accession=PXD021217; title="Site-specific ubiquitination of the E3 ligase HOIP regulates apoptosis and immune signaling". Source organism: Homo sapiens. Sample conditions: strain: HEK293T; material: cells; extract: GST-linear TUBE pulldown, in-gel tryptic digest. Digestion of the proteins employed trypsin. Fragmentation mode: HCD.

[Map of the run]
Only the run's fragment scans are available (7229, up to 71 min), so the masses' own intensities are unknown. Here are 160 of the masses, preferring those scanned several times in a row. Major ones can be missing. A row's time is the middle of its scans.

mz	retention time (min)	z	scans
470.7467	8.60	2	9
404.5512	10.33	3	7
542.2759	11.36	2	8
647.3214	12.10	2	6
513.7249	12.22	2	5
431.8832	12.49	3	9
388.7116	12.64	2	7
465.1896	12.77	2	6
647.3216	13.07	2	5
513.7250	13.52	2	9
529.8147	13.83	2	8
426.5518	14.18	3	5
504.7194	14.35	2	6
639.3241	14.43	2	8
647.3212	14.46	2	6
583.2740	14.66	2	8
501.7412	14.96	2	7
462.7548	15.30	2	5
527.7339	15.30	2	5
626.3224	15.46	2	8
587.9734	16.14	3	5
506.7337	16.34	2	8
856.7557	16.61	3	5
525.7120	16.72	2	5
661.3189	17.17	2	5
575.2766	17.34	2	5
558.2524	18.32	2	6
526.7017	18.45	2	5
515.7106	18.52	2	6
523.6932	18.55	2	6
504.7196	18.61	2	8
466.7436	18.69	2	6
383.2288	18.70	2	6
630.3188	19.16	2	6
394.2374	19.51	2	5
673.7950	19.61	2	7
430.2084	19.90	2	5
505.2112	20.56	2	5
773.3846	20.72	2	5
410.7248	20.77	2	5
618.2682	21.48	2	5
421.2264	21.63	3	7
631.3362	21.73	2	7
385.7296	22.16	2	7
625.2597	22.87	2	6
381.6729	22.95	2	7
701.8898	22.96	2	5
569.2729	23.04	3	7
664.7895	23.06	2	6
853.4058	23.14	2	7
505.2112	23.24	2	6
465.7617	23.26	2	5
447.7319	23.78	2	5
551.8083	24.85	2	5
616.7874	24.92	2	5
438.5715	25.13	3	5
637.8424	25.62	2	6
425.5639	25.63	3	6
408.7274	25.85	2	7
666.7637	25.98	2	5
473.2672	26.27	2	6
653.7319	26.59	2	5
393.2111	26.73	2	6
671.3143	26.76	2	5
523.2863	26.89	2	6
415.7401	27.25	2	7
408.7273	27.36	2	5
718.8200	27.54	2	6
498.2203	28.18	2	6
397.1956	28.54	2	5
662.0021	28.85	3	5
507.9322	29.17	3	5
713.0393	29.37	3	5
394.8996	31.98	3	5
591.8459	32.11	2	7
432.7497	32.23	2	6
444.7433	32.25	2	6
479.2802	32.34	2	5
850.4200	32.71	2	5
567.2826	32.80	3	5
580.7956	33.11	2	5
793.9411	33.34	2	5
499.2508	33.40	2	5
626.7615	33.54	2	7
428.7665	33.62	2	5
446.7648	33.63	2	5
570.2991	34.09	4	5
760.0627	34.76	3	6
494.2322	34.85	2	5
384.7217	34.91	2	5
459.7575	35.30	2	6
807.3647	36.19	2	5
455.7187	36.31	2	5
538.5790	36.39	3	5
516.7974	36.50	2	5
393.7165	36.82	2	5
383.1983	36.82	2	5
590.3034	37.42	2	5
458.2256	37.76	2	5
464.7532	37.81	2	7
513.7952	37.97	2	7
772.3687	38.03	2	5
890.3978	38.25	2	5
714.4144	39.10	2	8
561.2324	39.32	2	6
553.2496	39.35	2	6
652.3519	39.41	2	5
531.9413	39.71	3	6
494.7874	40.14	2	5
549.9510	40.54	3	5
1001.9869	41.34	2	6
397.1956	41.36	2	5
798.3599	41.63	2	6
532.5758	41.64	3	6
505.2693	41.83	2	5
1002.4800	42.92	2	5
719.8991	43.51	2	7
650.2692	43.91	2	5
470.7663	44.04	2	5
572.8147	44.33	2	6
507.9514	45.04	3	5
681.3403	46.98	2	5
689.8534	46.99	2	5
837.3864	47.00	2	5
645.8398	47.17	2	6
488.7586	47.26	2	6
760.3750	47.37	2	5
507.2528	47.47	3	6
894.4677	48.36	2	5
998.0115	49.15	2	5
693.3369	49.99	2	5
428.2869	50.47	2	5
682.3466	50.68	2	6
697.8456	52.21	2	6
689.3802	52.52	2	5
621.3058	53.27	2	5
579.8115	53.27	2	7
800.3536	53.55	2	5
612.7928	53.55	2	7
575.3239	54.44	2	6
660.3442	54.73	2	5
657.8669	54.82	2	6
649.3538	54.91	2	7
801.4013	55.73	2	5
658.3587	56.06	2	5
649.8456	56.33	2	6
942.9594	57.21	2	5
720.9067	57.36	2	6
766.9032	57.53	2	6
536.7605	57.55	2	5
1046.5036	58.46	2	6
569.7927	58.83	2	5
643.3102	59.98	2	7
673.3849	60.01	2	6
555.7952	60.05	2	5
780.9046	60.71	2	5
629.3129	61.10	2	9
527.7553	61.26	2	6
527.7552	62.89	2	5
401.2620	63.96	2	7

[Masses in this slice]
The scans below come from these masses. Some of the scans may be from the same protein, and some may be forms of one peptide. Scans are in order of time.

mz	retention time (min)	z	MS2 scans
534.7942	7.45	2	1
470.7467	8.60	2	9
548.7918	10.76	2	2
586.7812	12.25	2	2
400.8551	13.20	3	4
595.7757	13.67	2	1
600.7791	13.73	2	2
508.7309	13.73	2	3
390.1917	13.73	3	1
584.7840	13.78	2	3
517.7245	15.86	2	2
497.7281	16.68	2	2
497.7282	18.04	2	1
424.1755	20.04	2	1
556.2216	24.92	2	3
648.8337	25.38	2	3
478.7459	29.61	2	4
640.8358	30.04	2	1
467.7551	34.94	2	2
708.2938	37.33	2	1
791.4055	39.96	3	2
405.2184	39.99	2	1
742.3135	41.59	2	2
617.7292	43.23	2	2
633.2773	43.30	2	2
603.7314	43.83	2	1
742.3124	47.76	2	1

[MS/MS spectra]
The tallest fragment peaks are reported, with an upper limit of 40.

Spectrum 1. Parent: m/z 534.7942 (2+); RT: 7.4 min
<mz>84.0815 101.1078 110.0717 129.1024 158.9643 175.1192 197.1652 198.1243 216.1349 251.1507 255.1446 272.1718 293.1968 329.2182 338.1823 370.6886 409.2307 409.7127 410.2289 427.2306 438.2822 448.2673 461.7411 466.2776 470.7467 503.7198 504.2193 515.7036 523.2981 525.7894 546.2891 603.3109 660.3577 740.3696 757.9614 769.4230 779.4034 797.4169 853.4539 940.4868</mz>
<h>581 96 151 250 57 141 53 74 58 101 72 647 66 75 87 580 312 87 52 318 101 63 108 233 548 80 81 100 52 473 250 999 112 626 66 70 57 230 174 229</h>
Assignment: KSLHGHHPR
Match confidence: 0.99
Protein: E3 ubiquitin-protein ligase RNF31 (RNF31, Q96EP0)
Annotated peaks: 603.31 (y5) | 272.17 (y2) | 740.37 (y6) | 84.08 (immonium K-NH3) | 370.69 (y6^2) | 470.75 (y8^2) | 525.79 (parent-H2O^2) | 427.23 (y7^2) | 409.23 (y3) | 546.29 (y4) | 466.28 (b4) | 797.42 (b7) | 940.49 (y8) | 853.45 (y7) | 110.07 (immonium H) | 175.12 (y1) | 660.36 (b6) | 461.74 (y8-H2O^2) | 251.15 (internal LH) | 438.28 (a4) | 101.11 (a1) | 338.18 (internal SLH) | 329.22 (b3) | 198.12 (b2-H2O) | 255.14 (y2-NH3) | 769.42 (a7) | 448.27 (b4-H2O) | 216.13 (b2) | 779.40 (b7-H2O) | 523.30 (b5)

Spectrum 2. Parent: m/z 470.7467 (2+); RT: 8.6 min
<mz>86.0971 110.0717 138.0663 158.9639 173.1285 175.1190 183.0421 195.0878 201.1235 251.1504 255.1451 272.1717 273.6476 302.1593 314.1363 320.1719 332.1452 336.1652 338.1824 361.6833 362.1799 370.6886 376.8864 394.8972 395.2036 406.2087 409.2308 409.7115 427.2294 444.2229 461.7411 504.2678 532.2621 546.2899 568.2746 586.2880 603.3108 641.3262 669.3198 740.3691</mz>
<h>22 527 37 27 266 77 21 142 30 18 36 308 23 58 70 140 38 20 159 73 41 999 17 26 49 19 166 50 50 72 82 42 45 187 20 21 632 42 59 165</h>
Against scan 1, this peptide measures about 128.10 Da lighter. Recurring here: scan 1's y1, y2, y3, y4, y5, y6, y6^2 and y7^2. Moved by the same mass: that scan's b3 to 201.12 (b2 here), b4 to 338.18 (b3 here), b5 to 395.20 (b4 here), b6 to 532.26 (b5 here), b7 to 669.32 (b6 here).
Assignment: SLHGHHPR
Match confidence: 0.99
Protein: E3 ubiquitin-protein ligase RNF31 (RNF31, Q96EP0)
Annotated peaks: 370.69 (y6^2) | 603.31 (y5) | 110.07 (immonium H) | 272.17 (y2) | 173.13 (a2) | 546.29 (y4) | 409.23 (y3) | 740.37 (y6) | 338.18 (b3) | 195.09 (internal HG) | 320.17 (b3-H2O) | 461.74 (parent-H2O^2) | 175.12 (y1) | 669.32 (b6) | 302.16 (y5^2) | 427.23 (y7^2) | 395.20 (b4) | 532.26 (b5) | 504.27 (a5) | 641.33 (a6) | 332.15 (internal HGH) | 255.15 (y2-NH3) | 201.12 (b2) | 273.65 (y4^2) | 86.10 (immonium L/I) | 586.29 (y5-NH3) | 251.15 (internal LH)

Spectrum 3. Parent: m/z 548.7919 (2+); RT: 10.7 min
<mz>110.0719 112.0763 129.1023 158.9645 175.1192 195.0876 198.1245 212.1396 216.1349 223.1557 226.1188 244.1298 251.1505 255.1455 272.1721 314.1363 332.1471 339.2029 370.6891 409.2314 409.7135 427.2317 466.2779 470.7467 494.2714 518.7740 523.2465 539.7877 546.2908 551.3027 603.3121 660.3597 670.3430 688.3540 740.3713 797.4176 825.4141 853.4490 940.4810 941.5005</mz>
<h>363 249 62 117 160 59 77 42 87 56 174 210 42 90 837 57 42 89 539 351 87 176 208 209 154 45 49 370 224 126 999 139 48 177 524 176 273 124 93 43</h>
Compared with scan 1, this peptide measures about 28.00 Da heavier. The peaks in common include that scan's y4, y5, y6, y6^2, y7, y7^2, y8 and y8^2. Shifted by that mass: that scan's b2 to 244.13, b4 to 494.27, b6 to 688.35, b7 to 825.41.
Assignment: [Formyl]-KSLHGHHPR
Match confidence: 0.65
Runners-up: K[Formyl]SLHGHHPR [0.25]
Too few site-determining ions to place the modification firmly.
Protein: E3 ubiquitin-protein ligase RNF31 (RNF31, Q96EP0)
Annotated peaks (best match): 603.31 (y5) | 272.17 (y2) | 370.69 (y6^2) | 740.37 (y6) | 539.79 (parent-H2O^2) | 110.07 (immonium H) | 409.23 (y3) | 825.41 (b7) | 546.29 (y4) | 244.13 (b2) | 470.75 (y8^2) | 466.28 (a4) | 688.35 (b6) | 427.23 (y7^2) | 797.42 (a7) | 226.12 (b2-H2O) | 175.12 (y1) | 494.27 (b4) | 660.36 (a6) | 853.45 (y7) | 940.48 (y8) | 255.15 (y2-NH3) | 339.20 (b3-H2O) | 216.13 (a2) | 129.10 (a1) | 195.09 (internal HG) | 223.16 (internal LH-CO) | 670.34 (b6-H2O) | 332.15 (internal HGH) | 251.15 (internal LH)

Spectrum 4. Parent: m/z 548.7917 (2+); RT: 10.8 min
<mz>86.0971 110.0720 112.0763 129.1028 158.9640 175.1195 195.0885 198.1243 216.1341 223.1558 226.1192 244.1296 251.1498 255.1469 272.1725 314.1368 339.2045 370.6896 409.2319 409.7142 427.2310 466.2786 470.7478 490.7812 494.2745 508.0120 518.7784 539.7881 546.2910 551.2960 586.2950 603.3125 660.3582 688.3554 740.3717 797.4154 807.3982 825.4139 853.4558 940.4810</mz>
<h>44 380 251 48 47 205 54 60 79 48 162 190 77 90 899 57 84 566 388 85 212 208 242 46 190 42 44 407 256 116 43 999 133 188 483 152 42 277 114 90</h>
Against scan 1, the neutral mass is about 27.99 Da heavier. Recurring here: that scan's y4, y5, y6, y6^2, y7, y7^2, y8 and y8^2. Moved by the same mass: scan 1's b2 to 244.13, b4 to 494.27, b5 to 551.30, b6 to 688.36, b7 to 825.41.
Assignment: [Formyl]-KSLHGHHPR
Match confidence: 0.65
Runners-up: K[Formyl]SLHGHHPR [0.25]
Too few site-determining ions to place the modification firmly.
Protein: E3 ubiquitin-protein ligase RNF31 (RNF31, Q96EP0)
Annotated peaks (best match): 603.31 (y5) | 272.17 (y2) | 370.69 (y6^2) | 740.37 (y6) | 539.79 (parent-H2O^2) | 409.23 (y3) | 110.07 (immonium H) | 825.41 (b7) | 546.29 (y4) | 470.75 (y8^2) | 427.23 (y7^2) | 466.28 (a4) | 175.12 (y1) | 244.13 (b2) | 494.27 (b4) | 688.36 (b6) | 226.12 (b2-H2O) | 797.42 (a7) | 660.36 (a6) | 551.30 (b5) | 853.46 (y7) | 255.15 (y2-NH3) | 940.48 (y8) | 339.20 (b3-H2O) | 216.13 (a2) | 251.15 (internal LH) | 195.09 (internal HG) | 129.10 (a1) | 223.16 (internal LH-CO) | 86.10 (immonium L/I) | 807.40 (b7-H2O)

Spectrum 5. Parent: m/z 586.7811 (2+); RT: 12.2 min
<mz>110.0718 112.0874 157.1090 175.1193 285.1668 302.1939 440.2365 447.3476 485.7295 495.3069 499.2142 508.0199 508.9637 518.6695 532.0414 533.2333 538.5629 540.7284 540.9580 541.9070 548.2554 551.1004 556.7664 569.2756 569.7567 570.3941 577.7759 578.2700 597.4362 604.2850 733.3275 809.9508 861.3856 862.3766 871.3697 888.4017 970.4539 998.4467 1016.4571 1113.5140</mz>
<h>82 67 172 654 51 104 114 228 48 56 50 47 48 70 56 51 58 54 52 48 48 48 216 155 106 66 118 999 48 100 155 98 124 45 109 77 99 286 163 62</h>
Assignment: RQW[Trp->Kynurenin]EEQHR
Match confidence: 0.90
Protein: E3 ubiquitin-protein ligase RNF31 (RNF31, Q96EP0)
Annotated peaks: 578.27 (parent-NH3^2) | 175.12 (y1) | 998.45 (b7) | 157.11 (y1-H2O) | 1016.46 (y7) | 569.28 (y4) | 733.33 (b5) | 861.39 (b6) | 577.78 (parent-H2O^2) | 440.24 (y3) | 871.37 (y6-NH3) | 604.29 (b4) | 970.45 (a7) | 110.07 (immonium H) | 888.40 (y6) | 112.09 (immonium R-NH3) | 285.17 (b2)

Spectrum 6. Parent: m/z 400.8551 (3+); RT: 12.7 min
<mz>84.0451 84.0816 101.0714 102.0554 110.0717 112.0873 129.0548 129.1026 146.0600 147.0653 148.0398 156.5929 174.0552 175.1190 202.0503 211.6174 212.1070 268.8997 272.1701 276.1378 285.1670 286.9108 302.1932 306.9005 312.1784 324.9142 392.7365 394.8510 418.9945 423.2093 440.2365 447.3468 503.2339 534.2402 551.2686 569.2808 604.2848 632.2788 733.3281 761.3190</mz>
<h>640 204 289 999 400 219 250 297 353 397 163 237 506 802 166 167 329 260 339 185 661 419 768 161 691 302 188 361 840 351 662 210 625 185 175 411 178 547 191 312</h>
Against scan 5, the neutral mass is about 28.00 Da heavier. Recurring here: scan 5's b2, y1, y3 and y4. Shifted by that mass: scan 5's b4 to 632.28, b5 to 761.32.
Assignment: RQW[Dioxidation]EEQHR
Match confidence: 0.90
Protein: E3 ubiquitin-protein ligase RNF31 (RNF31, Q96EP0)
Annotated peaks: 102.06 (immonium E) | 175.12 (y1) | 312.18 (y2) | 440.24 (y3) | 285.17 (b2) | 84.05 (immonium E-H2O) | 503.23 (b3) | 632.28 (b4) | 569.28 (y4) | 110.07 (immonium H) | 394.85 (parent-H2O^3) | 423.21 (y3-NH3) | 212.11 (y3-NH3^2) | 761.32 (b5) | 101.07 (immonium Q) | 156.59 (y2^2) | 112.09 (immonium R-NH3) | 733.33 (a5) | 276.14 (y4-H2O^2) | 604.28 (a4) | 551.27 (y4-H2O)

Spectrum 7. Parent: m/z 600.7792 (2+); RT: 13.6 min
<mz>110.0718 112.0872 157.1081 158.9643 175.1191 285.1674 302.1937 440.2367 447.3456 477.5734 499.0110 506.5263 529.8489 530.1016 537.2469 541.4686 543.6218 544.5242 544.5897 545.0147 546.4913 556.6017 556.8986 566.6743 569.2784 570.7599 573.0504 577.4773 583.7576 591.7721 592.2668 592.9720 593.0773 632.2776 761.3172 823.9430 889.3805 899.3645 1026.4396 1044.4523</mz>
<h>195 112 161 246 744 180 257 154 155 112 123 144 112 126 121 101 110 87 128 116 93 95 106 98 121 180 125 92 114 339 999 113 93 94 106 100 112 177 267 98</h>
Same neutral mass as scan 6, at another charge. The peaks in common include that scan's b2, b4, b5, y1, y3 and y4.
Assignment: RQW[Dioxidation]EEQHR
Match confidence: 0.90
Protein: E3 ubiquitin-protein ligase RNF31 (RNF31, Q96EP0)
Annotated peaks: 592.27 (parent-NH3^2) | 175.12 (y1) | 591.77 (parent-H2O^2) | 1026.44 (b7) | 110.07 (immonium H) | 285.17 (b2) | 899.36 (y6-NH3) | 157.11 (y1-H2O) | 440.24 (y3) | 569.28 (y4) | 112.09 (immonium R-NH3) | 889.38 (b6) | 761.32 (b5) | 1044.45 (y7) | 632.28 (b4)

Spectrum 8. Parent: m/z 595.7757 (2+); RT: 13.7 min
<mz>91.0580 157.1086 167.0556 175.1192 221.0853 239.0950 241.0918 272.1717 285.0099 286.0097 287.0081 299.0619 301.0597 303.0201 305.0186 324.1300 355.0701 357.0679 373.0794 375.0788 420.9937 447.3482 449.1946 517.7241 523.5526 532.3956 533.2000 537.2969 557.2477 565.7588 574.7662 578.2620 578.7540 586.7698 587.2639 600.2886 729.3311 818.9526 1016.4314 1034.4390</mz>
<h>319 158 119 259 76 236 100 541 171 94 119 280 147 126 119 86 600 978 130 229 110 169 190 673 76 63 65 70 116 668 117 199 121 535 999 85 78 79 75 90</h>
Assignment: unknown

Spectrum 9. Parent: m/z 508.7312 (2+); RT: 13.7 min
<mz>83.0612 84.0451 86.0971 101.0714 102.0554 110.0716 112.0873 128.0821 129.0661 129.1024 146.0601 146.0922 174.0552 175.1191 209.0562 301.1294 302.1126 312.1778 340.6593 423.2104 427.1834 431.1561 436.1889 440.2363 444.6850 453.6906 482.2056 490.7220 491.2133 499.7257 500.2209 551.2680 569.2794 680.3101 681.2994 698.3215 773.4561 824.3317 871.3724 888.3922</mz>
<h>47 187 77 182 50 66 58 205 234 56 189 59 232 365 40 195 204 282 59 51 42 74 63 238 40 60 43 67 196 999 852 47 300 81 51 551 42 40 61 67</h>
Against scan 5, this peptide measures about 156.10 Da lighter. Shared peaks include that scan's y1, y3, y4 and y6.
Assignment: QW[Trp->Kynurenin]EEQHR
Match confidence: 0.90
Protein: E3 ubiquitin-protein ligase RNF31 (RNF31, Q96EP0)
Annotated peaks: 499.73 (parent-H2O^2) | 500.22 (parent-NH3^2) | 698.32 (y5) | 175.12 (y1) | 569.28 (y4) | 312.18 (y2) | 440.24 (y3) | 302.11 (b2-NH3) | 301.13 (b2-H2O) | 84.05 (immonium E-H2O) | 101.07 (a1) | 680.31 (y5-H2O) | 431.16 (b3-NH3) | 888.39 (y6) | 110.07 (immonium H) | 436.19 (y6-NH3^2) | 871.37 (y6-NH3) | 340.66 (y5-H2O^2) | 112.09 (immonium R-NH3) | 423.21 (y3-NH3) | 681.30 (y5-NH3) | 102.06 (immonium E) | 551.27 (y4-H2O) | 824.33 (b6-H2O)

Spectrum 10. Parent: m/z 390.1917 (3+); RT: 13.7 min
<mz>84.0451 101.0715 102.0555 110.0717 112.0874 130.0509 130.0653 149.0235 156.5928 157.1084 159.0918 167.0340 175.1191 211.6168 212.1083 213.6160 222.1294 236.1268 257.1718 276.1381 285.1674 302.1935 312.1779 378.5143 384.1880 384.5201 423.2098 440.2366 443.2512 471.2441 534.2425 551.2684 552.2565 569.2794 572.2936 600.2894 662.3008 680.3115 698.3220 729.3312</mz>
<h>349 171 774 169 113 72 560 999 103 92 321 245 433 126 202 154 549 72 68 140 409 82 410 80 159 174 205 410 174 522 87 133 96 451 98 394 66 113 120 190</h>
Relative to scan 5, the neutral mass is about 3.99 Da lighter. Shared peaks include that scan's b2, y1, y3 and y4. Moved by the same mass: scan 5's b4 to 600.29, b5 to 729.33.
Assignment: RQWEEQHR
Match confidence: 0.99
Protein: E3 ubiquitin-protein ligase RNF31 (RNF31, Q96EP0)
Annotated peaks: 102.06 (immonium E) | 471.24 (b3) | 569.28 (y4) | 175.12 (y1) | 440.24 (y3) | 312.18 (y2) | 285.17 (b2) | 600.29 (b4) | 84.05 (immonium E-H2O) | 159.09 (immonium W) | 423.21 (y3-NH3) | 212.11 (y3-NH3^2) | 729.33 (b5) | 384.52 (parent-NH3^3) | 443.25 (a3) | 101.07 (immonium Q) | 110.07 (immonium H) | 384.19 (parent-H2O^3) | 276.14 (y4-H2O^2) | 551.27 (y4-H2O) | 698.32 (y5) | 112.09 (immonium R-NH3) | 680.31 (y5-H2O) | 156.59 (y2^2) | 572.29 (a4) | 552.26 (y4-NH3) | 157.11 (y1-H2O) | 236.13 (b3^2) | 257.17 (a2)

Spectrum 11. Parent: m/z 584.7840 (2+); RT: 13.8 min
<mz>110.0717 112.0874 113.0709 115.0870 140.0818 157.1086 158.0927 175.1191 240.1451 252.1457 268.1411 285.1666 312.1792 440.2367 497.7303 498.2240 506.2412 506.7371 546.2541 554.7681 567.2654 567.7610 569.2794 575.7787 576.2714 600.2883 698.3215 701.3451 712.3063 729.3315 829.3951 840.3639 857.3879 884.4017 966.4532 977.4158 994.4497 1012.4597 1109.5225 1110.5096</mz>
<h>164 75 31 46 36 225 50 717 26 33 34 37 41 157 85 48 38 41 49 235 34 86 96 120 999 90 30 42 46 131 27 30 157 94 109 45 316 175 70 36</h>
The same neutral mass as scan 10, at another charge and at about the same time. Recurring here: that scan's b2, b4, b5, y1, y2, y3, y4 and y5.
Assignment: RQWEEQHR
Match confidence: 0.99
Protein: E3 ubiquitin-protein ligase RNF31 (RNF31, Q96EP0)
Annotated peaks: 576.27 (parent-NH3^2) | 175.12 (y1) | 994.45 (b7) | 157.11 (y1-H2O) | 1012.46 (y7) | 110.07 (immonium H) | 857.39 (b6) | 440.24 (y3) | 729.33 (b5) | 575.78 (parent-H2O^2) | 966.45 (a7) | 569.28 (y4) | 884.40 (y6) | 600.29 (b4) | 497.73 (b7^2) | 112.09 (immonium R-NH3) | 158.09 (y1-NH3) | 498.22 (y7-NH3^2) | 712.31 (b5-NH3) | 977.42 (b7-NH3) | 506.74 (y7^2) | 312.18 (y2) | 285.17 (b2) | 268.14 (b2-NH3) | 840.36 (b6-NH3) | 698.32 (y5) | 829.40 (a6)

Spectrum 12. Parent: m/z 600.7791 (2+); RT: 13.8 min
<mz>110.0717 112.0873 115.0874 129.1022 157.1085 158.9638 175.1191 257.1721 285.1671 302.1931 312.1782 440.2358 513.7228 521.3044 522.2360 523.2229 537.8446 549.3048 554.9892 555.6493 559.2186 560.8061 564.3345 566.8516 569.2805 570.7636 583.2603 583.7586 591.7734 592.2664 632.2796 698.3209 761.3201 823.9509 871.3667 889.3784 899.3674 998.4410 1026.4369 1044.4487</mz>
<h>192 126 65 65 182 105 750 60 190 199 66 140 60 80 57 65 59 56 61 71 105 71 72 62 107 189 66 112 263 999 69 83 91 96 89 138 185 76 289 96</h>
Same neutral mass as scan 6, at another charge. Recurring here: that scan's b2, b4, b5, y1, y2, y3 and y4.
Assignment: RQW[Dioxidation]EEQHR
Match confidence: 0.90
Protein: E3 ubiquitin-protein ligase RNF31 (RNF31, Q96EP0)
Annotated peaks: 592.27 (parent-NH3^2) | 175.12 (y1) | 1026.44 (b7) | 591.77 (parent-H2O^2) | 110.07 (immonium H) | 285.17 (b2) | 899.37 (y6-NH3) | 157.11 (y1-H2O) | 440.24 (y3) | 889.38 (b6) | 112.09 (immonium R-NH3) | 569.28 (y4) | 1044.45 (y7) | 761.32 (b5) | 871.37 (b6-H2O) | 698.32 (y5) | 998.44 (a7) | 632.28 (b4) | 312.18 (y2) | 257.17 (a2) | 513.72 (b7^2)

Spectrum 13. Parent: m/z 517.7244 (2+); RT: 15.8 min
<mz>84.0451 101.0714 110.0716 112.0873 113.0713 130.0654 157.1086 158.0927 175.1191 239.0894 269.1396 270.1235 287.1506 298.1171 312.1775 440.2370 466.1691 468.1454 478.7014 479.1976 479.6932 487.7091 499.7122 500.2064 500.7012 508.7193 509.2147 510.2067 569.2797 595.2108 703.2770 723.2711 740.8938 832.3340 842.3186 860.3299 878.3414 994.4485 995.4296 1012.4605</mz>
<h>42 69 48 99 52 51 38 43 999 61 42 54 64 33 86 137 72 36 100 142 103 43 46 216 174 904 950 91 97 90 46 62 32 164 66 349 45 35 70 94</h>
Compared with scan 9, this peptide measures about 17.99 Da heavier. Recurring here: scan 9's y1, y2, y3 and y4.
Assignment: QWEEQHR plus a sodium ion in place of a proton (+21.982 Da), site not determined
Match confidence: 0.90
Protein: E3 ubiquitin-protein ligase RNF31 (RNF31, Q96EP0)
Annotated peaks: 175.12 (y1) | 509.21 (parent-NH3^2) | 508.72 (parent-H2O^2) | 860.33 (b6) | 832.33 (a6) | 440.24 (y3) | 112.09 (immonium R-NH3) | 569.28 (y4) | 595.21 (b4) | 312.18 (y2) | 466.17 (b3) | 101.07 (a1) | 842.32 (b6-H2O) | 287.15 (a2) | 723.27 (b5) | 110.07 (immonium H) | 703.28 (y5-NH3) | 158.09 (y1-NH3) | 84.05 (immonium E-H2O) | 157.11 (y1-H2O) | 298.12 (b2-NH3)

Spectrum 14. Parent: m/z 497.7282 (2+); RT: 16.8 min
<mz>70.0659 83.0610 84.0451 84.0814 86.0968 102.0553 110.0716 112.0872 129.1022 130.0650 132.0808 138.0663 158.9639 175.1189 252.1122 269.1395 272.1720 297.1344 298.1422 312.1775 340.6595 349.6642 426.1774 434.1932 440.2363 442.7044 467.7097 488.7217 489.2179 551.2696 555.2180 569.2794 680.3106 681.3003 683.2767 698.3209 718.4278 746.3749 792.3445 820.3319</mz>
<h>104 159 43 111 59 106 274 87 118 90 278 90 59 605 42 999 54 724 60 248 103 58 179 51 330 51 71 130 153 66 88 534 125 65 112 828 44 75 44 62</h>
Assignment: unknown

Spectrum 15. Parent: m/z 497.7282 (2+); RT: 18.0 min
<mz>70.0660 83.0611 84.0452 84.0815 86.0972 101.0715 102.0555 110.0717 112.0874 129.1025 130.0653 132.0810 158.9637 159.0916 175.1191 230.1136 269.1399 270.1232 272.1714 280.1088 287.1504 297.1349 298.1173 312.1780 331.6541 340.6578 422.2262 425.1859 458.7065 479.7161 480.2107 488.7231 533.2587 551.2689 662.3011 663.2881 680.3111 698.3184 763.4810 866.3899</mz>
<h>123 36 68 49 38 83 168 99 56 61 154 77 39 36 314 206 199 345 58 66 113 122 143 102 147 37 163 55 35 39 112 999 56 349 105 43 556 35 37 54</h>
Against scan 9, the neutral mass is about 22.01 Da lighter. Shared peaks include that scan's y1 and y2. Moved by the same mass: scan 9's y6 to 866.39.
Assignment: QWEE[Dehydrated]QHR
Match confidence: 0.60
Protein: E3 ubiquitin-protein ligase RNF31 (RNF31, Q96EP0), if the peptide is right
Annotated peaks: 488.72 (parent-H2O^2) | 680.31 (y5) | 551.27 (y4) | 175.12 (y1) | 102.06 (immonium E) | 422.23 (y3-H2O) | 331.65 (y5-H2O^2) | 298.12 (b2-NH3) | 297.13 (b2-H2O) | 287.15 (a2) | 662.30 (y5-H2O) | 312.18 (y2) | 110.07 (immonium H) | 101.07 (a1) | 84.05 (immonium E-H2O) | 533.26 (y4-H2O) | 112.09 (immonium R-NH3) | 425.19 (y6-NH3^2) | 866.39 (y6) | 663.29 (y5-NH3) | 340.66 (y5^2) | 159.09 (immonium W)

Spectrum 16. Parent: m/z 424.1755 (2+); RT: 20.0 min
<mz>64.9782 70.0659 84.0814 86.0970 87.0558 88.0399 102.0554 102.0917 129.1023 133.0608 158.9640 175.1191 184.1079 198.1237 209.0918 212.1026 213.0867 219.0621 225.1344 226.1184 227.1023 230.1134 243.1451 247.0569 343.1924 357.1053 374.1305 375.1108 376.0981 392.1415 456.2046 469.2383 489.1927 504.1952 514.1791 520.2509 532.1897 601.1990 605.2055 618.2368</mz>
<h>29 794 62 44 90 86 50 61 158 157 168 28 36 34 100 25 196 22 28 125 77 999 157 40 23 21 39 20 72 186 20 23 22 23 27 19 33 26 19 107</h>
Assignment: NKC[+45.9877]PEPN
Match confidence: 0.75
Protein: E3 ubiquitin-protein ligase RNF31 (RNF31, Q96EP0), if the peptide is right
Annotated peaks: 230.11 (y2) | 70.07 (immonium P) | 213.09 (y2-NH3) | 392.14 (b3) | 243.15 (b2) | 133.06 (y1) | 226.12 (b2-NH3) | 618.24 (b5) | 209.09 (internal PE-H2O) | 87.06 (a1) | 227.10 (internal PE) | 376.10 (internal C[+45.9877]PE) | 84.08 (immonium K-NH3) | 102.06 (immonium E) | 247.06 (internal C[+45.9877]P) | 374.13 (b3-H2O) | 225.13 (b2-H2O) | 212.10 (y2-H2O) | 504.20 (internal KC[+45.9877]PE) | 219.06 (internal C[+45.9877]P-CO) | 489.19 (b4) | 375.11 (b3-NH3) | 456.20 (y4) | 605.21 (y5)

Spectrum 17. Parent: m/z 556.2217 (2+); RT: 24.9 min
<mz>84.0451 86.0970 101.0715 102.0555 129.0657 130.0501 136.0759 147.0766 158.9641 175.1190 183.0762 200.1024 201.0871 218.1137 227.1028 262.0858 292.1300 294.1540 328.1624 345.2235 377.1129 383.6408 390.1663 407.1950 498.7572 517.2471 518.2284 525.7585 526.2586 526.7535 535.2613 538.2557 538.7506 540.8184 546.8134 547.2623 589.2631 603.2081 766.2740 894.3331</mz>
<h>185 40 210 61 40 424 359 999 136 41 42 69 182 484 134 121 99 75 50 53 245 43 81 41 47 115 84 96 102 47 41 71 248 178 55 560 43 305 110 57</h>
Assignment: M[Oxidation]NDPEYQAQ
Match confidence: 0.99
Protein: E3 ubiquitin-protein ligase RNF31 (RNF31, Q96EP0)
Annotated peaks: 147.08 (y1) | 218.11 (y2) | 130.05 (y1-NH3) | 136.08 (immonium Y) | 603.21 (b5) | 377.11 (b3) | 101.07 (immonium Q) | 84.05 (immonium E-H2O) | 201.09 (y2-NH3) | 227.10 (internal PE) | 262.09 (b2) | 766.27 (b6) | 292.13 (internal YQ) | 518.23 (internal PEYQ) | 390.17 (internal PEY) | 200.10 (y2-H2O) | 102.06 (immonium E) | 894.33 (b7) | 328.16 (y3-H2O) | 589.26 (internal PEYQA) | 129.07 (y1-H2O)

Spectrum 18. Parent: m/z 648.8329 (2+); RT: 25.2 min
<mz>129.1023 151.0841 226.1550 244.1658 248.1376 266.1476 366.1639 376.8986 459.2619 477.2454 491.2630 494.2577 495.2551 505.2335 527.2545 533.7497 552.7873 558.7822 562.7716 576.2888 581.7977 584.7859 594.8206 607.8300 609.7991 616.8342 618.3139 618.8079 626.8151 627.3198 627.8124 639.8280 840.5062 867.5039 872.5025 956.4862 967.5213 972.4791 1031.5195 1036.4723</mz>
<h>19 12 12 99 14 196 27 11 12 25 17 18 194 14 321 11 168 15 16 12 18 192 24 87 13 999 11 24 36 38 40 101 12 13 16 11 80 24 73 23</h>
Assignment: no reliable match

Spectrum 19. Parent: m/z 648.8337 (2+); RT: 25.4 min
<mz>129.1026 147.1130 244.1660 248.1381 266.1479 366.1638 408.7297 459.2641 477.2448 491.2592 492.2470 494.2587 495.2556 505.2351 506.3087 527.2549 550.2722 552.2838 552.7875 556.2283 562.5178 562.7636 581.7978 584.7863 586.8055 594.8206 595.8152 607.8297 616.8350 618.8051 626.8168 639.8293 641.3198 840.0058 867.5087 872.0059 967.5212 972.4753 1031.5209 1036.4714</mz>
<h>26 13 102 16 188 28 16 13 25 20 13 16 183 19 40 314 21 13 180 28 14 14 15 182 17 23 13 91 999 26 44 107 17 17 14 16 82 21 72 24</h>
Assignment: no confident match

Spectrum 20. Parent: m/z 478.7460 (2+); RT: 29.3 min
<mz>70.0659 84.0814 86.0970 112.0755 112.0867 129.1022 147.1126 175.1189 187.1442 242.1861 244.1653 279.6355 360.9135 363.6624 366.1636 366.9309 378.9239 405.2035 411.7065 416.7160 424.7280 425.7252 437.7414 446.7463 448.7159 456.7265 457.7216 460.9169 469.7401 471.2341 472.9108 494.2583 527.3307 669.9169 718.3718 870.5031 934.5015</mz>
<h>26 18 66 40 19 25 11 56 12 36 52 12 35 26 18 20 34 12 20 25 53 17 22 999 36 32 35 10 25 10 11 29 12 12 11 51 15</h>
Assignment: no reliable match

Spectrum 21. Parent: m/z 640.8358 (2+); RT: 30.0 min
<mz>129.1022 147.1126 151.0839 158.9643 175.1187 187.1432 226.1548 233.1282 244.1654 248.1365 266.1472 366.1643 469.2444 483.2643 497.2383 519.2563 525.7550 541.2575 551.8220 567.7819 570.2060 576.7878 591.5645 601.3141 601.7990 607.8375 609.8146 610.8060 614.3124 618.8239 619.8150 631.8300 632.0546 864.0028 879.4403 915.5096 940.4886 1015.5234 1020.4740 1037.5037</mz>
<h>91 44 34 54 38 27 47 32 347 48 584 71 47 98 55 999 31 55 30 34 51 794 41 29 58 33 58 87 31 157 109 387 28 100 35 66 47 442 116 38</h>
Assignment: unassigned

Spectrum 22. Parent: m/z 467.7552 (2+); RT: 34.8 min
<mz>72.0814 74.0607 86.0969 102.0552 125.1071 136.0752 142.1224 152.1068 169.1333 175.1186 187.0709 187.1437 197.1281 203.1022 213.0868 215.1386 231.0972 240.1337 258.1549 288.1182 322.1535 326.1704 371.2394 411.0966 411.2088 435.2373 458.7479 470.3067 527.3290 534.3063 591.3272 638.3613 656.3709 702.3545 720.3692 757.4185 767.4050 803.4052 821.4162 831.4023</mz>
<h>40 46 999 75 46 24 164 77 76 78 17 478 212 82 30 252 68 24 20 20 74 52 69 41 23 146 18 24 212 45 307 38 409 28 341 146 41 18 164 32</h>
Assignment: LTEGVLM[Oxidation]R
Match confidence: 0.99
Protein: E3 ubiquitin-protein ligase RNF31 (RNF31, Q96EP0)
Annotated peaks: 86.10 (immonium L/I) | 187.14 (a2) | 656.37 (y6-CH4SO) | 720.37 (y6) | 591.33 (y5) | 215.14 (b2) | 197.13 (b2-H2O) | 527.33 (y5-CH4SO) | 821.42 (y7) | 757.42 (y7-CH4SO) | 435.24 (y3) | 203.10 (internal TE-CO) | 175.12 (y1) | 102.06 (immonium E) | 322.15 (y2) | 371.24 (y3-CH4SO) | 231.10 (internal TE) | 326.17 (b3-H2O) | 74.06 (immonium T) | 534.31 (y4) | 72.08 (immonium V) | 213.09 (internal TE-H2O) | 702.35 (y6-H2O) | 470.31 (y4-CH4SO) | 411.21 (y7^2) | 258.15 (y2-CH4SO) | 288.12 (internal TEG) | 803.41 (y7-H2O) | 458.75 (parent-H2O^2) | 187.07 (internal EG)

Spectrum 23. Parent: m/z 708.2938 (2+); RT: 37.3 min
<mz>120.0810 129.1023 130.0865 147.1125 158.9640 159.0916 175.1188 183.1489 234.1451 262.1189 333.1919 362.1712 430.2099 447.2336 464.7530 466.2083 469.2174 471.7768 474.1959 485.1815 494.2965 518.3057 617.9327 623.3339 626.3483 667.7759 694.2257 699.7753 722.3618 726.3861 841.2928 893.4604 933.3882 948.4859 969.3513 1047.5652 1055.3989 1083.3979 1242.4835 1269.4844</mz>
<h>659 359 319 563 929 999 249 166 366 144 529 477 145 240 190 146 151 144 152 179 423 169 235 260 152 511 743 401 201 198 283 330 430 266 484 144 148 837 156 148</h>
Assignment: GRSC[+45.9877]EDFQNWK
Match confidence: 0.90
Protein: E3 ubiquitin-protein ligase RNF31 (RNF31, Q96EP0)
Annotated peaks: 159.09 (immonium W) | 1083.40 (b9) | 694.23 (b6) | 120.08 (immonium F) | 147.11 (y1) | 333.19 (y2) | 969.35 (b8) | 699.78 (parent-NH3^2) | 129.10 (y1-H2O) | 130.09 (y1-NH3) | 841.29 (b7) | 447.23 (y3) | 722.36 (y5) | 485.18 (b8^2) | 1055.40 (a9) | 1269.48 (b10) | 430.21 (y3-NH3)

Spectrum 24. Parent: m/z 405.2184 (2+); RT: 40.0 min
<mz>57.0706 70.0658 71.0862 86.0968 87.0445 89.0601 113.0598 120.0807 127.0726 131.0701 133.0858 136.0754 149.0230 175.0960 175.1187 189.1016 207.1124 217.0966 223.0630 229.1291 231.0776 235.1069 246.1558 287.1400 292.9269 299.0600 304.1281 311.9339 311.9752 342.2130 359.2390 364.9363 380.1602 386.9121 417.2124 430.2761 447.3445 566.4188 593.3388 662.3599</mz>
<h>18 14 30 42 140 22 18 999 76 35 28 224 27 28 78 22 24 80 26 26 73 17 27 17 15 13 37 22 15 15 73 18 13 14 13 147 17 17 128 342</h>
Assignment: FS[Dehydrated]YALAR
Match confidence: 0.90
Protein: E3 ubiquitin-protein ligase RNF31 (RNF31, Q96EP0)
Annotated peaks: 120.08 (immonium F) | 662.36 (y6) | 136.08 (immonium Y) | 430.28 (y4) | 593.34 (y5) | 217.10 (b2) | 175.12 (y1) | 359.24 (y3) | 86.10 (immonium L/I) | 304.13 (internal S[Dehydrated]YA) | 246.16 (y2) | 229.13 (y2-NH3) | 207.11 (internal YA-CO) | 189.10 (a2) | 235.11 (internal YA) | 342.21 (y3-NH3) | 380.16 (b3) | 417.21 (internal S[Dehydrated]YAL)

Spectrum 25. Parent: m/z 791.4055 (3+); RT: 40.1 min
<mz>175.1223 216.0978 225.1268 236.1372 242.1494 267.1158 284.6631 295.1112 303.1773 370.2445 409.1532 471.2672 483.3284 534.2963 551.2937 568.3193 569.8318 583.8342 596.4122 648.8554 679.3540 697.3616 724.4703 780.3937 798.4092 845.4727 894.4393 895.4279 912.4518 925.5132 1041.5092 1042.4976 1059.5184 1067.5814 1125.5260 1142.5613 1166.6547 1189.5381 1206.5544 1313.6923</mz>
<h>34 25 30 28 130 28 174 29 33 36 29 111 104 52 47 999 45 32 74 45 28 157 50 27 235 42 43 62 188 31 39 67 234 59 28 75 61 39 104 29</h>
Assignment: LQKLLQDNNVM[Oxidation]FNTEPPAGAR
Match confidence: 0.99
Protein: E3 ubiquitin-protein ligase RNF31 (RNF31, Q96EP0)
Annotated peaks: 568.32 (y6) | 798.41 (y8) | 1059.52 (y10) | 912.45 (y9) | 284.66 (y6^2) | 697.36 (y7) | 242.15 (b2) | 471.27 (y5) | 483.33 (b4) | 1206.55 (y11) | 1142.56 (y11-CH4SO) | 596.41 (b5) | 1042.50 (y10-NH3) | 895.43 (y9-NH3) | 1166.65 (b10) | 1067.58 (b9) | 534.30 (b9^2) | 724.47 (b6) | 551.29 (y6-NH3) | 894.44 (y9-H2O) | 1041.51 (y10-H2O) | 1189.54 (y11-NH3) | 370.24 (b3) | 303.18 (y3) | 583.83 (b10^2) | 295.11 (internal M[Oxidation]F) | 409.15 (internal M[Oxidation]FN) | 1313.69 (b11) | 236.14 (y5^2) | 679.35 (y7-H2O) | 267.12 (internal M[Oxidation]F-CO) | 780.39 (y8-H2O) | 216.10 (internal NT)

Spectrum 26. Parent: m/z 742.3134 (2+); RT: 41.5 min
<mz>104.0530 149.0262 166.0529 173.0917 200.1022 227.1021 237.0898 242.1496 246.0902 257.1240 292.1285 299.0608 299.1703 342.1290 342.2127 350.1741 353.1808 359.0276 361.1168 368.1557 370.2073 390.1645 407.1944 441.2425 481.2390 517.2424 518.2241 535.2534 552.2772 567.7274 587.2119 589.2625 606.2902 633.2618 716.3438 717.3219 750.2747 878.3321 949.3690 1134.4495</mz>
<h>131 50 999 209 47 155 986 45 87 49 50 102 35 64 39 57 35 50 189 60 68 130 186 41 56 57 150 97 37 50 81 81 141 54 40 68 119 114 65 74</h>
Assignment: MNDPEYQAQGLAM[Oxidation]
Match confidence: 0.99
Protein: E3 ubiquitin-protein ligase RNF31 (RNF31, Q96EP0)
Annotated peaks: 166.05 (y1) | 237.09 (y2) | 173.09 (y2-CH4SO) | 361.12 (b3) | 407.19 (y4) | 227.10 (internal PE) | 518.22 (y5-NH3) | 606.29 (y6) | 104.05 (immonium M) | 390.16 (internal PEY) | 750.27 (b6) | 878.33 (b7) | 535.25 (y5) | 246.09 (b2) | 589.26 (y6-NH3) | 587.21 (b5) | 1134.45 (b10) | 717.32 (y7-NH3) | 370.21 (internal AQGL) | 949.37 (b8) | 342.13 (internal DPE) | 350.17 (y3) | 292.13 (internal YQ) | 257.12 (internal AQG) | 200.10 (internal QA) | 242.15 (internal GLA) | 299.17 (internal QGL)

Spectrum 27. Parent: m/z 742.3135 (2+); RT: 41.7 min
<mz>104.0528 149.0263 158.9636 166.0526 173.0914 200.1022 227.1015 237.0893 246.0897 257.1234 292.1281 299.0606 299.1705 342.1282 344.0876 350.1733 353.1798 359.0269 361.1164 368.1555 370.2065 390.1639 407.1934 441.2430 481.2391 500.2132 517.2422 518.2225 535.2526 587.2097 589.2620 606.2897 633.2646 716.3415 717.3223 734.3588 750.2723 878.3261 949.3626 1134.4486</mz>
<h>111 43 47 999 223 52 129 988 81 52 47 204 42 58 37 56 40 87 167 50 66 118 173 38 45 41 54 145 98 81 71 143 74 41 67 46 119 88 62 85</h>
The same precursor as scan 26 and at about the same time. Shared peaks include that scan's b8, b10, y1, y2, y3, y4, y5 and y6.
Assignment: MNDPEYQAQGLAM[Oxidation]
Match confidence: 0.99
Protein: E3 ubiquitin-protein ligase RNF31 (RNF31, Q96EP0)
Annotated peaks: 166.05 (y1) | 237.09 (y2) | 173.09 (y2-CH4SO) | 407.19 (y4) | 361.12 (b3) | 518.22 (y5-NH3) | 606.29 (y6) | 227.10 (internal PE) | 750.27 (b6) | 390.16 (internal PEY) | 104.05 (immonium M) | 535.25 (y5) | 878.33 (b7) | 1134.45 (b10) | 587.21 (b5) | 246.09 (b2) | 589.26 (y6-NH3) | 717.32 (y7-NH3) | 370.21 (internal AQGL) | 949.36 (b8) | 342.13 (internal DPE) | 350.17 (y3) | 200.10 (internal QA) | 257.12 (internal AQG) | 292.13 (internal YQ) | 299.17 (internal QGL) | 344.09 (b3-NH3)

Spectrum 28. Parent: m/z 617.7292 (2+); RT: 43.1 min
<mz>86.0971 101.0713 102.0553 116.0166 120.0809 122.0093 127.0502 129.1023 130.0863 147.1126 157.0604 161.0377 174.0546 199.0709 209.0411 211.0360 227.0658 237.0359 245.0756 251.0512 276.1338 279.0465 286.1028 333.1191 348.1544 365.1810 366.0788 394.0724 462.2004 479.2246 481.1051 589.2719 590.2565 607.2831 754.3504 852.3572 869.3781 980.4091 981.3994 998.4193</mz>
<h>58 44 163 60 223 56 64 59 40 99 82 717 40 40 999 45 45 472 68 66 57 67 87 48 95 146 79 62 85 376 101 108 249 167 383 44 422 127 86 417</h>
Assignment: SC[+45.9877]EDFQNW[+31.9898]K
Match confidence: 0.40
Protein: E3 ubiquitin-protein ligase RNF31 (RNF31, Q96EP0), if the peptide is right
Annotated peaks: 209.04 (a2) | 237.04 (b2) | 869.38 (y6) | 998.42 (y7) | 754.35 (y5) | 479.22 (y3) | 590.26 (y4-NH3) | 120.08 (immonium F) | 607.28 (y4) | 102.06 (immonium E) | 365.18 (y2) | 980.41 (y7-H2O) | 589.27 (y4-H2O) | 481.11 (b4) | 147.11 (y1) | 348.15 (y2-NH3) | 981.40 (y7-NH3) | 462.20 (y3-NH3) | 366.08 (b3) | 245.08 (internal ED) | 279.05 (internal C[+45.9877]E) | 251.05 (internal C[+45.9877]E-CO) | 394.07 (internal C[+45.9877]ED) | 129.10 (y1-H2O) | 276.13 (internal FQ) | 333.12 (internal NW[+31.9898]) | 227.07 (internal ED-H2O) | 852.36 (y6-NH3) | 101.07 (immonium Q) | 130.09 (y1-NH3)

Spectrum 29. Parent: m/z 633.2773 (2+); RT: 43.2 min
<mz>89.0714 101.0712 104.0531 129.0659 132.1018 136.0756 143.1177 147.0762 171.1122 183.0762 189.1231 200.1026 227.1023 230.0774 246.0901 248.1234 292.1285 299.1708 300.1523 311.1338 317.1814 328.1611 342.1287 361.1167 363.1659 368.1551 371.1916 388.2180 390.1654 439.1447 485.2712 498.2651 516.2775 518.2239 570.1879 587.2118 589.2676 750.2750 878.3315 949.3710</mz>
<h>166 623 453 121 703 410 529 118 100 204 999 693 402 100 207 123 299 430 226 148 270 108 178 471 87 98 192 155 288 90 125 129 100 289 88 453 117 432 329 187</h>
Against scan 26, the neutral mass is about 218.07 Da lighter. Recurring here: that scan's b2, b3, b5, b6, b7 and b8. Shifted by that mass: scan 26's y3 to 132.10 (y1 here), y4 to 189.12 (y2 here), y5 to 317.18 (y3 here), y6 to 388.22 (y4 here).
Assignment: MNDPEYQAQGL
Match confidence: 0.99
Protein: E3 ubiquitin-protein ligase RNF31 (RNF31, Q96EP0)
Annotated peaks: 189.12 (y2) | 132.10 (y1) | 200.10 (internal QA) | 101.07 (immonium Q) | 361.12 (b3) | 587.21 (b5) | 104.05 (immonium M) | 750.28 (b6) | 299.17 (y3-H2O) | 136.08 (immonium Y) | 227.10 (internal PE) | 878.33 (b7) | 292.13 (internal YQ) | 518.22 (internal PEYQ) | 390.17 (internal PEY) | 317.18 (y3) | 300.15 (y3-NH3) | 246.09 (b2) | 371.19 (y4-NH3) | 949.37 (b8) | 342.13 (internal DPE) | 388.22 (y4) | 328.16 (internal QAQ) | 171.11 (y2-H2O) | 516.28 (y5) | 230.08 (internal ND) | 570.19 (b5-NH3) | 363.17 (internal YQA)

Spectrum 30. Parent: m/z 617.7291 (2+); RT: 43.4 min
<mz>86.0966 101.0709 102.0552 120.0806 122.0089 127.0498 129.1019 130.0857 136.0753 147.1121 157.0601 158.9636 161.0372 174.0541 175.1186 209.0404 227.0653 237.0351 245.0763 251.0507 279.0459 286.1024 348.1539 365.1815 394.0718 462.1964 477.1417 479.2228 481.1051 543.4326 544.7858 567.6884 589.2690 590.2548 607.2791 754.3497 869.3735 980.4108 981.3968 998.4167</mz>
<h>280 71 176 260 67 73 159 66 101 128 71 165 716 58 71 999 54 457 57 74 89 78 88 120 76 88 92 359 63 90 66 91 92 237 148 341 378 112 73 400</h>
Assignment: SC[+45.9877]EDFQNW[+31.9898]K
Match confidence: 0.40
Protein: E3 ubiquitin-protein ligase RNF31 (RNF31, Q96EP0), if the peptide is right
Annotated peaks: 209.04 (a2) | 237.04 (b2) | 998.42 (y7) | 869.37 (y6) | 479.22 (y3) | 754.35 (y5) | 120.08 (immonium F) | 590.25 (y4-NH3) | 102.06 (immonium E) | 129.10 (y1-H2O) | 607.28 (y4) | 147.11 (y1) | 365.18 (y2) | 980.41 (y7-H2O) | 589.27 (y4-H2O) | 279.05 (internal C[+45.9877]E) | 348.15 (y2-NH3) | 462.20 (y3-NH3) | 394.07 (internal C[+45.9877]ED) | 251.05 (internal C[+45.9877]E-CO) | 981.40 (y7-NH3) | 101.07 (immonium Q) | 130.09 (y1-NH3) | 481.11 (b4) | 245.08 (internal ED) | 227.07 (internal ED-H2O)

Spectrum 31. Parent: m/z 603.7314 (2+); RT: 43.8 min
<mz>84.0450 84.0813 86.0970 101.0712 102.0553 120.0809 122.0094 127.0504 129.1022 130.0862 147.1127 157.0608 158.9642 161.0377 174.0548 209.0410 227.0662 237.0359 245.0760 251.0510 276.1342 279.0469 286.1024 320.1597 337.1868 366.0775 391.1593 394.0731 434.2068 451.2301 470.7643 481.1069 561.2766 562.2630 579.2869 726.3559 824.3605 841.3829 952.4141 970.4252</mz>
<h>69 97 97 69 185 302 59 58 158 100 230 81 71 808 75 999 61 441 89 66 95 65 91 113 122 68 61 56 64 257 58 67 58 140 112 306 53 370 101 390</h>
Assignment: SC[+45.9877]EDFQNW[+3.9949]K
Match confidence: 0.40
Protein: E3 ubiquitin-protein ligase RNF31 (RNF31, Q96EP0), if the peptide is right
Annotated peaks: 209.04 (a2) | 237.04 (b2) | 970.43 (y7) | 841.38 (y6) | 726.36 (y5) | 120.08 (immonium F) | 451.23 (y3) | 147.11 (y1) | 102.06 (immonium E) | 129.10 (y1-H2O) | 562.26 (y4-NH3) | 337.19 (y2) | 320.16 (y2-NH3) | 579.29 (y4) | 952.41 (y7-H2O) | 130.09 (y1-NH3) | 84.08 (immonium K-NH3) | 276.13 (internal FQ) | 245.08 (internal ED) | 101.07 (immonium Q) | 84.05 (immonium E-H2O) | 366.08 (b3) | 481.11 (b4) | 251.05 (internal C[+45.9877]E-CO) | 279.05 (internal C[+45.9877]E) | 434.21 (y3-NH3) | 227.07 (internal ED-H2O) | 391.16 (internal DFQ) | 561.28 (y4-H2O) | 394.07 (internal C[+45.9877]ED) | 824.36 (y6-NH3)

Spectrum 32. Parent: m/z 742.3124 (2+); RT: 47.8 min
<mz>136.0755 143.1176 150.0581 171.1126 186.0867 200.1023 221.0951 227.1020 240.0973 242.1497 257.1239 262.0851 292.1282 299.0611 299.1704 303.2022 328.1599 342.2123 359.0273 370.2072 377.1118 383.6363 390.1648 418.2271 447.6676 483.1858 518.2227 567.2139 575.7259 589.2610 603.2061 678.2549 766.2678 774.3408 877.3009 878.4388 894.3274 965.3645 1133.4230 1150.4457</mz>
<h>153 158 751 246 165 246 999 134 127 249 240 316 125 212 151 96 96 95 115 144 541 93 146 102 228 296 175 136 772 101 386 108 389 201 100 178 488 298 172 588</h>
Against scan 17, this peptide measures about 372.18 Da heavier. The peaks in common include that scan's b2, b3, b5, b6 and b7.
Assignment: M[Oxidation]NDPEYQAQGLAM
Match confidence: 0.99
Protein: E3 ubiquitin-protein ligase RNF31 (RNF31, Q96EP0)
Annotated peaks: 221.10 (y2) | 150.06 (y1) | 1150.45 (b10) | 377.11 (b3) | 894.33 (b7) | 766.27 (b6) | 603.21 (b5) | 262.09 (b2) | 965.36 (b8) | 242.15 (internal GLA) | 200.10 (internal QA) | 171.11 (internal GL) | 257.12 (internal AQG) | 518.22 (internal PEYQ) | 1133.42 (b10-NH3) | 186.09 (internal QG) | 143.12 (internal GL-CO) | 136.08 (immonium Y) | 299.17 (internal QGL) | 390.16 (internal PEY) | 370.21 (internal AQGL) | 227.10 (internal PE) | 292.13 (internal YQ) | 589.26 (internal PEYQA) | 877.30 (b7-NH3) | 328.16 (internal QAQ)

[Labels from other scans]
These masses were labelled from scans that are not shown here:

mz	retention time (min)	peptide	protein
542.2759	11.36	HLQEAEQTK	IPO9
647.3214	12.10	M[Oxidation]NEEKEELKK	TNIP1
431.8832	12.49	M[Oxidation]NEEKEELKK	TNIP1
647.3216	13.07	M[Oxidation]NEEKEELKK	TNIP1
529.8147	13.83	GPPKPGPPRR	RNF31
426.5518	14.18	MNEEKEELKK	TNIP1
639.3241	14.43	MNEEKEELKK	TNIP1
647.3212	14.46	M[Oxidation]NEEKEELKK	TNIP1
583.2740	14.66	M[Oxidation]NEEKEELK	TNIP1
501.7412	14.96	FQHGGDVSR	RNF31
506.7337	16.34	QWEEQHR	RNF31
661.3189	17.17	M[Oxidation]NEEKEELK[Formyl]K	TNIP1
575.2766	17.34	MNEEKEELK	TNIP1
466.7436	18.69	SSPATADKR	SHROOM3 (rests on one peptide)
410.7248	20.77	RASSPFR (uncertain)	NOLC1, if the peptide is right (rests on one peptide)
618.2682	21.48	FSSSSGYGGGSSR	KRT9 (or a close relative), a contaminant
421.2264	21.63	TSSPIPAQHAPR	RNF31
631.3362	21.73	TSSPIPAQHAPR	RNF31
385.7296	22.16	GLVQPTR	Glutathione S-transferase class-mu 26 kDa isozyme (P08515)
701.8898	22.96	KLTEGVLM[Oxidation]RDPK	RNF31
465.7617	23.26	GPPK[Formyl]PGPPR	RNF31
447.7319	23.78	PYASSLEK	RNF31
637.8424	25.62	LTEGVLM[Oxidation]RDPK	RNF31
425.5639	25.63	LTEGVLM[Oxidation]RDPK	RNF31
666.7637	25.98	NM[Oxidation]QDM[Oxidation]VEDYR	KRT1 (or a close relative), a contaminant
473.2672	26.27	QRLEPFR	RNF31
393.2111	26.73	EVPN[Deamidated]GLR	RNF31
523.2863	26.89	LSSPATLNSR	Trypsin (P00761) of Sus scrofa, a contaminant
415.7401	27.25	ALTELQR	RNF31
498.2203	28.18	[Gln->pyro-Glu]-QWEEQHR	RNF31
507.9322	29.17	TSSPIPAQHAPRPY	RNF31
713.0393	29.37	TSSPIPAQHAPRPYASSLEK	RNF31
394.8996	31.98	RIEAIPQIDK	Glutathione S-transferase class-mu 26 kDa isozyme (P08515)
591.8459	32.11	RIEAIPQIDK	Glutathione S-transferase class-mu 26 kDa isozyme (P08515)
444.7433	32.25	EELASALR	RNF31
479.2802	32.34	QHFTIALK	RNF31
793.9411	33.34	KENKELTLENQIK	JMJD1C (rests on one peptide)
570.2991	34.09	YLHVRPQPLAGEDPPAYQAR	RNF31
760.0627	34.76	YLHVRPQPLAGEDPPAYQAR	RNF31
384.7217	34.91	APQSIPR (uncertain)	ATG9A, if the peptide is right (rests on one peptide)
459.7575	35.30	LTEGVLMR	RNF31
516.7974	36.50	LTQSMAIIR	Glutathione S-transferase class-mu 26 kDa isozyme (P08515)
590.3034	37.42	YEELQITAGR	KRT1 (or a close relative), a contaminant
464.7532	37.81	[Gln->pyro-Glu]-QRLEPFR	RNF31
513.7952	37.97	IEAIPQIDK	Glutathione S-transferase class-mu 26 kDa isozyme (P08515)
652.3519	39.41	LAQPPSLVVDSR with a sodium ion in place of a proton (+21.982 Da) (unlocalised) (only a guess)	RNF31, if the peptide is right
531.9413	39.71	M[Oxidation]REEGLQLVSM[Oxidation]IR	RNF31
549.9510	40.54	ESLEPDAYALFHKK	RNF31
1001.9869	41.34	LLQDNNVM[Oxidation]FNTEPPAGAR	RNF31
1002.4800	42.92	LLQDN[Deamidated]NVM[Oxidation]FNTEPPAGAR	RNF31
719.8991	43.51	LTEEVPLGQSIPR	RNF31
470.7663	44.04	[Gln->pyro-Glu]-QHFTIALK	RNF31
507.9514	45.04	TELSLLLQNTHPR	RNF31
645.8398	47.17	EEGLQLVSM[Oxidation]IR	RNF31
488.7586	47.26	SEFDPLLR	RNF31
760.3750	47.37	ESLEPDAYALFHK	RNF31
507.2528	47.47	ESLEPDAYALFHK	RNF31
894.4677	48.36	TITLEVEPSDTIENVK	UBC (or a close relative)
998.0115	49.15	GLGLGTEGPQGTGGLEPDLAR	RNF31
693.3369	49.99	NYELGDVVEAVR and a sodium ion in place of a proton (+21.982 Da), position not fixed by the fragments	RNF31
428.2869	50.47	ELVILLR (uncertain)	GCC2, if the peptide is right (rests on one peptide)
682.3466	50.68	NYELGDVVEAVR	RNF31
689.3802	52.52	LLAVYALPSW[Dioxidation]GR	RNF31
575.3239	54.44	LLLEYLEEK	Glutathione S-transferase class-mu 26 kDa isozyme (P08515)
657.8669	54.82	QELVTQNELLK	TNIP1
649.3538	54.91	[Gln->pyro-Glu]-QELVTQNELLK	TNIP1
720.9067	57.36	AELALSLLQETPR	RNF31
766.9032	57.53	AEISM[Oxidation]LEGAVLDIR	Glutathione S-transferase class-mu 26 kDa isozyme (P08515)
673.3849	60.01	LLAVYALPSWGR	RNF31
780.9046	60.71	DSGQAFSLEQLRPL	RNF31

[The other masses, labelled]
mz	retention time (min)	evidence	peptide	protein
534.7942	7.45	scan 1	KSLHGHHPR	RNF31
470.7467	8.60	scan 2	SLHGHHPR	RNF31
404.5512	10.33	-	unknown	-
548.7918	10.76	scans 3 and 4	[Formyl]-KSLHGHHPR (site uncertain)	RNF31
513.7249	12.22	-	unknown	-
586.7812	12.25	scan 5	RQW[Trp->Kynurenin]EEQHR	RNF31
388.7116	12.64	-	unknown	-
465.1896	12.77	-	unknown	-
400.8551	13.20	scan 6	RQW[Dioxidation]EEQHR	RNF31
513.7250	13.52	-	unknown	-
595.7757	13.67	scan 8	unknown	-
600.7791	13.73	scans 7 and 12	RQW[Dioxidation]EEQHR	RNF31
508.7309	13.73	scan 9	QW[Trp->Kynurenin]EEQHR	RNF31
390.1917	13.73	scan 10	RQWEEQHR	RNF31
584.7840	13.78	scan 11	RQWEEQHR	RNF31
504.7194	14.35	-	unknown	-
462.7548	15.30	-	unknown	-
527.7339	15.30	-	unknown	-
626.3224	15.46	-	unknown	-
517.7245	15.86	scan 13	QWEEQHR, carrying a sodium ion in place of a proton (+21.982 Da) at an undetermined site	RNF31
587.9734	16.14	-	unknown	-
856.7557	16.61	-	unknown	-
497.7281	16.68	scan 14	unknown	-
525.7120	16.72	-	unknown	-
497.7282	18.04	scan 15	QWEE[Dehydrated]QHR (uncertain)	RNF31, if the peptide is right
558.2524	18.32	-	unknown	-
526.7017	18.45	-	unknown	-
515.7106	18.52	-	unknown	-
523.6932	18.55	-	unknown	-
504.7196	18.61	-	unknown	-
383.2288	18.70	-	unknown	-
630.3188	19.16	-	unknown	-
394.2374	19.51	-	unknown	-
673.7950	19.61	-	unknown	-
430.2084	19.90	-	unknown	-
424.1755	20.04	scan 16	NKC[+45.9877]PEPN (uncertain)	RNF31, if the peptide is right
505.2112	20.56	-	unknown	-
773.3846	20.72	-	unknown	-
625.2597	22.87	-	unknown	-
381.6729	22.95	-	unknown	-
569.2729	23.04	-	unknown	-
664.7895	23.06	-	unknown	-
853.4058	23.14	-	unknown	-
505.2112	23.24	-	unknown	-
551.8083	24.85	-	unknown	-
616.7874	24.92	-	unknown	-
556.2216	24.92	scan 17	M[Oxidation]NDPEYQAQ	RNF31
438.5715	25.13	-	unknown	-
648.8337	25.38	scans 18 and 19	unknown	-
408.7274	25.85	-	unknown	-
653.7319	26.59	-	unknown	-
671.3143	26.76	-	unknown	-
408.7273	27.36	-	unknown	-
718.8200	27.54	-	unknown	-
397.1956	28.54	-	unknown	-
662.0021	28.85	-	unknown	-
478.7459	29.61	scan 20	unknown	-
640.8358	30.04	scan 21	unknown	-
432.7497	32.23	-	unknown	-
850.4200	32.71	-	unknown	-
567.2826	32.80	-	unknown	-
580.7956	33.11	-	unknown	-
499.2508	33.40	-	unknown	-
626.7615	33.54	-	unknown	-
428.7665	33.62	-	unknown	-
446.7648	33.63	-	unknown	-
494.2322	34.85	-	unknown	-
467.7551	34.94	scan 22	LTEGVLM[Oxidation]R	RNF31
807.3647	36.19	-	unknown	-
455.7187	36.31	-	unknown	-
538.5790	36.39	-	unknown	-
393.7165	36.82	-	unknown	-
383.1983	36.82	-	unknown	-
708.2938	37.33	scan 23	GRSC[+45.9877]EDFQNWK	RNF31
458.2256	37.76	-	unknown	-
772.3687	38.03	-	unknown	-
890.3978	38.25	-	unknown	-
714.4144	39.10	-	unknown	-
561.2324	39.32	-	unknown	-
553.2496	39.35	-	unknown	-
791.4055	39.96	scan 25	LQKLLQDNNVM[Oxidation]FNTEPPAGAR	RNF31
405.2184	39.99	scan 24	FS[Dehydrated]YALAR	RNF31
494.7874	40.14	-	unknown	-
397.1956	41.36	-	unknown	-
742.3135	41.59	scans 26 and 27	MNDPEYQAQGLAM[Oxidation]	RNF31
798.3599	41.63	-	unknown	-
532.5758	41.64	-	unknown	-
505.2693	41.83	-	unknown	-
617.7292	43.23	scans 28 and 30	SC[+45.9877]EDFQNW[+31.9898]K (only a guess)	RNF31, if the peptide is right
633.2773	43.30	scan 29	MNDPEYQAQGL	RNF31
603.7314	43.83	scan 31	SC[+45.9877]EDFQNW[+3.9949]K (only a guess)	RNF31, if the peptide is right
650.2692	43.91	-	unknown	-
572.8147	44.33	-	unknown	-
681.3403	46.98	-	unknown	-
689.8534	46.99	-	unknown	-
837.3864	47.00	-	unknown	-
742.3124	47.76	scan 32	M[Oxidation]NDPEYQAQGLAM	RNF31
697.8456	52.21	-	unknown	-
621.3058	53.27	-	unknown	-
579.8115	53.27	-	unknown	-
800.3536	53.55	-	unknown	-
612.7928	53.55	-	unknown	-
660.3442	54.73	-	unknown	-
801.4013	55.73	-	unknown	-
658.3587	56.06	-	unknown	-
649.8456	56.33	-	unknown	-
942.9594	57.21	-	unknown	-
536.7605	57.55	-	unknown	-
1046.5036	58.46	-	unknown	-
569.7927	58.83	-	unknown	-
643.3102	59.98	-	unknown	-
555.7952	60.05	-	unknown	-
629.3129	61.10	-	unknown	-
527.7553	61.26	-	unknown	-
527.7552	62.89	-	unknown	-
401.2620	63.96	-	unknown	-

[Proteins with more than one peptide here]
- Scans 1, 2, 3, 4, 5, 6, 7, 9, 10, 11, 12, 13, 17, 22, 23, 24, 25, 26, 27, 29 and 32: 11 peptides of E3 ubiquitin-protein ligase RNF31 (RNF31, Q96EP0). These scans cover residues 785-792, 830-848, 850-862, 876-882, 920-928 and 942-962 of its 1072 residues. Scans 15, 16, 28, 30 and 31 may belong here too.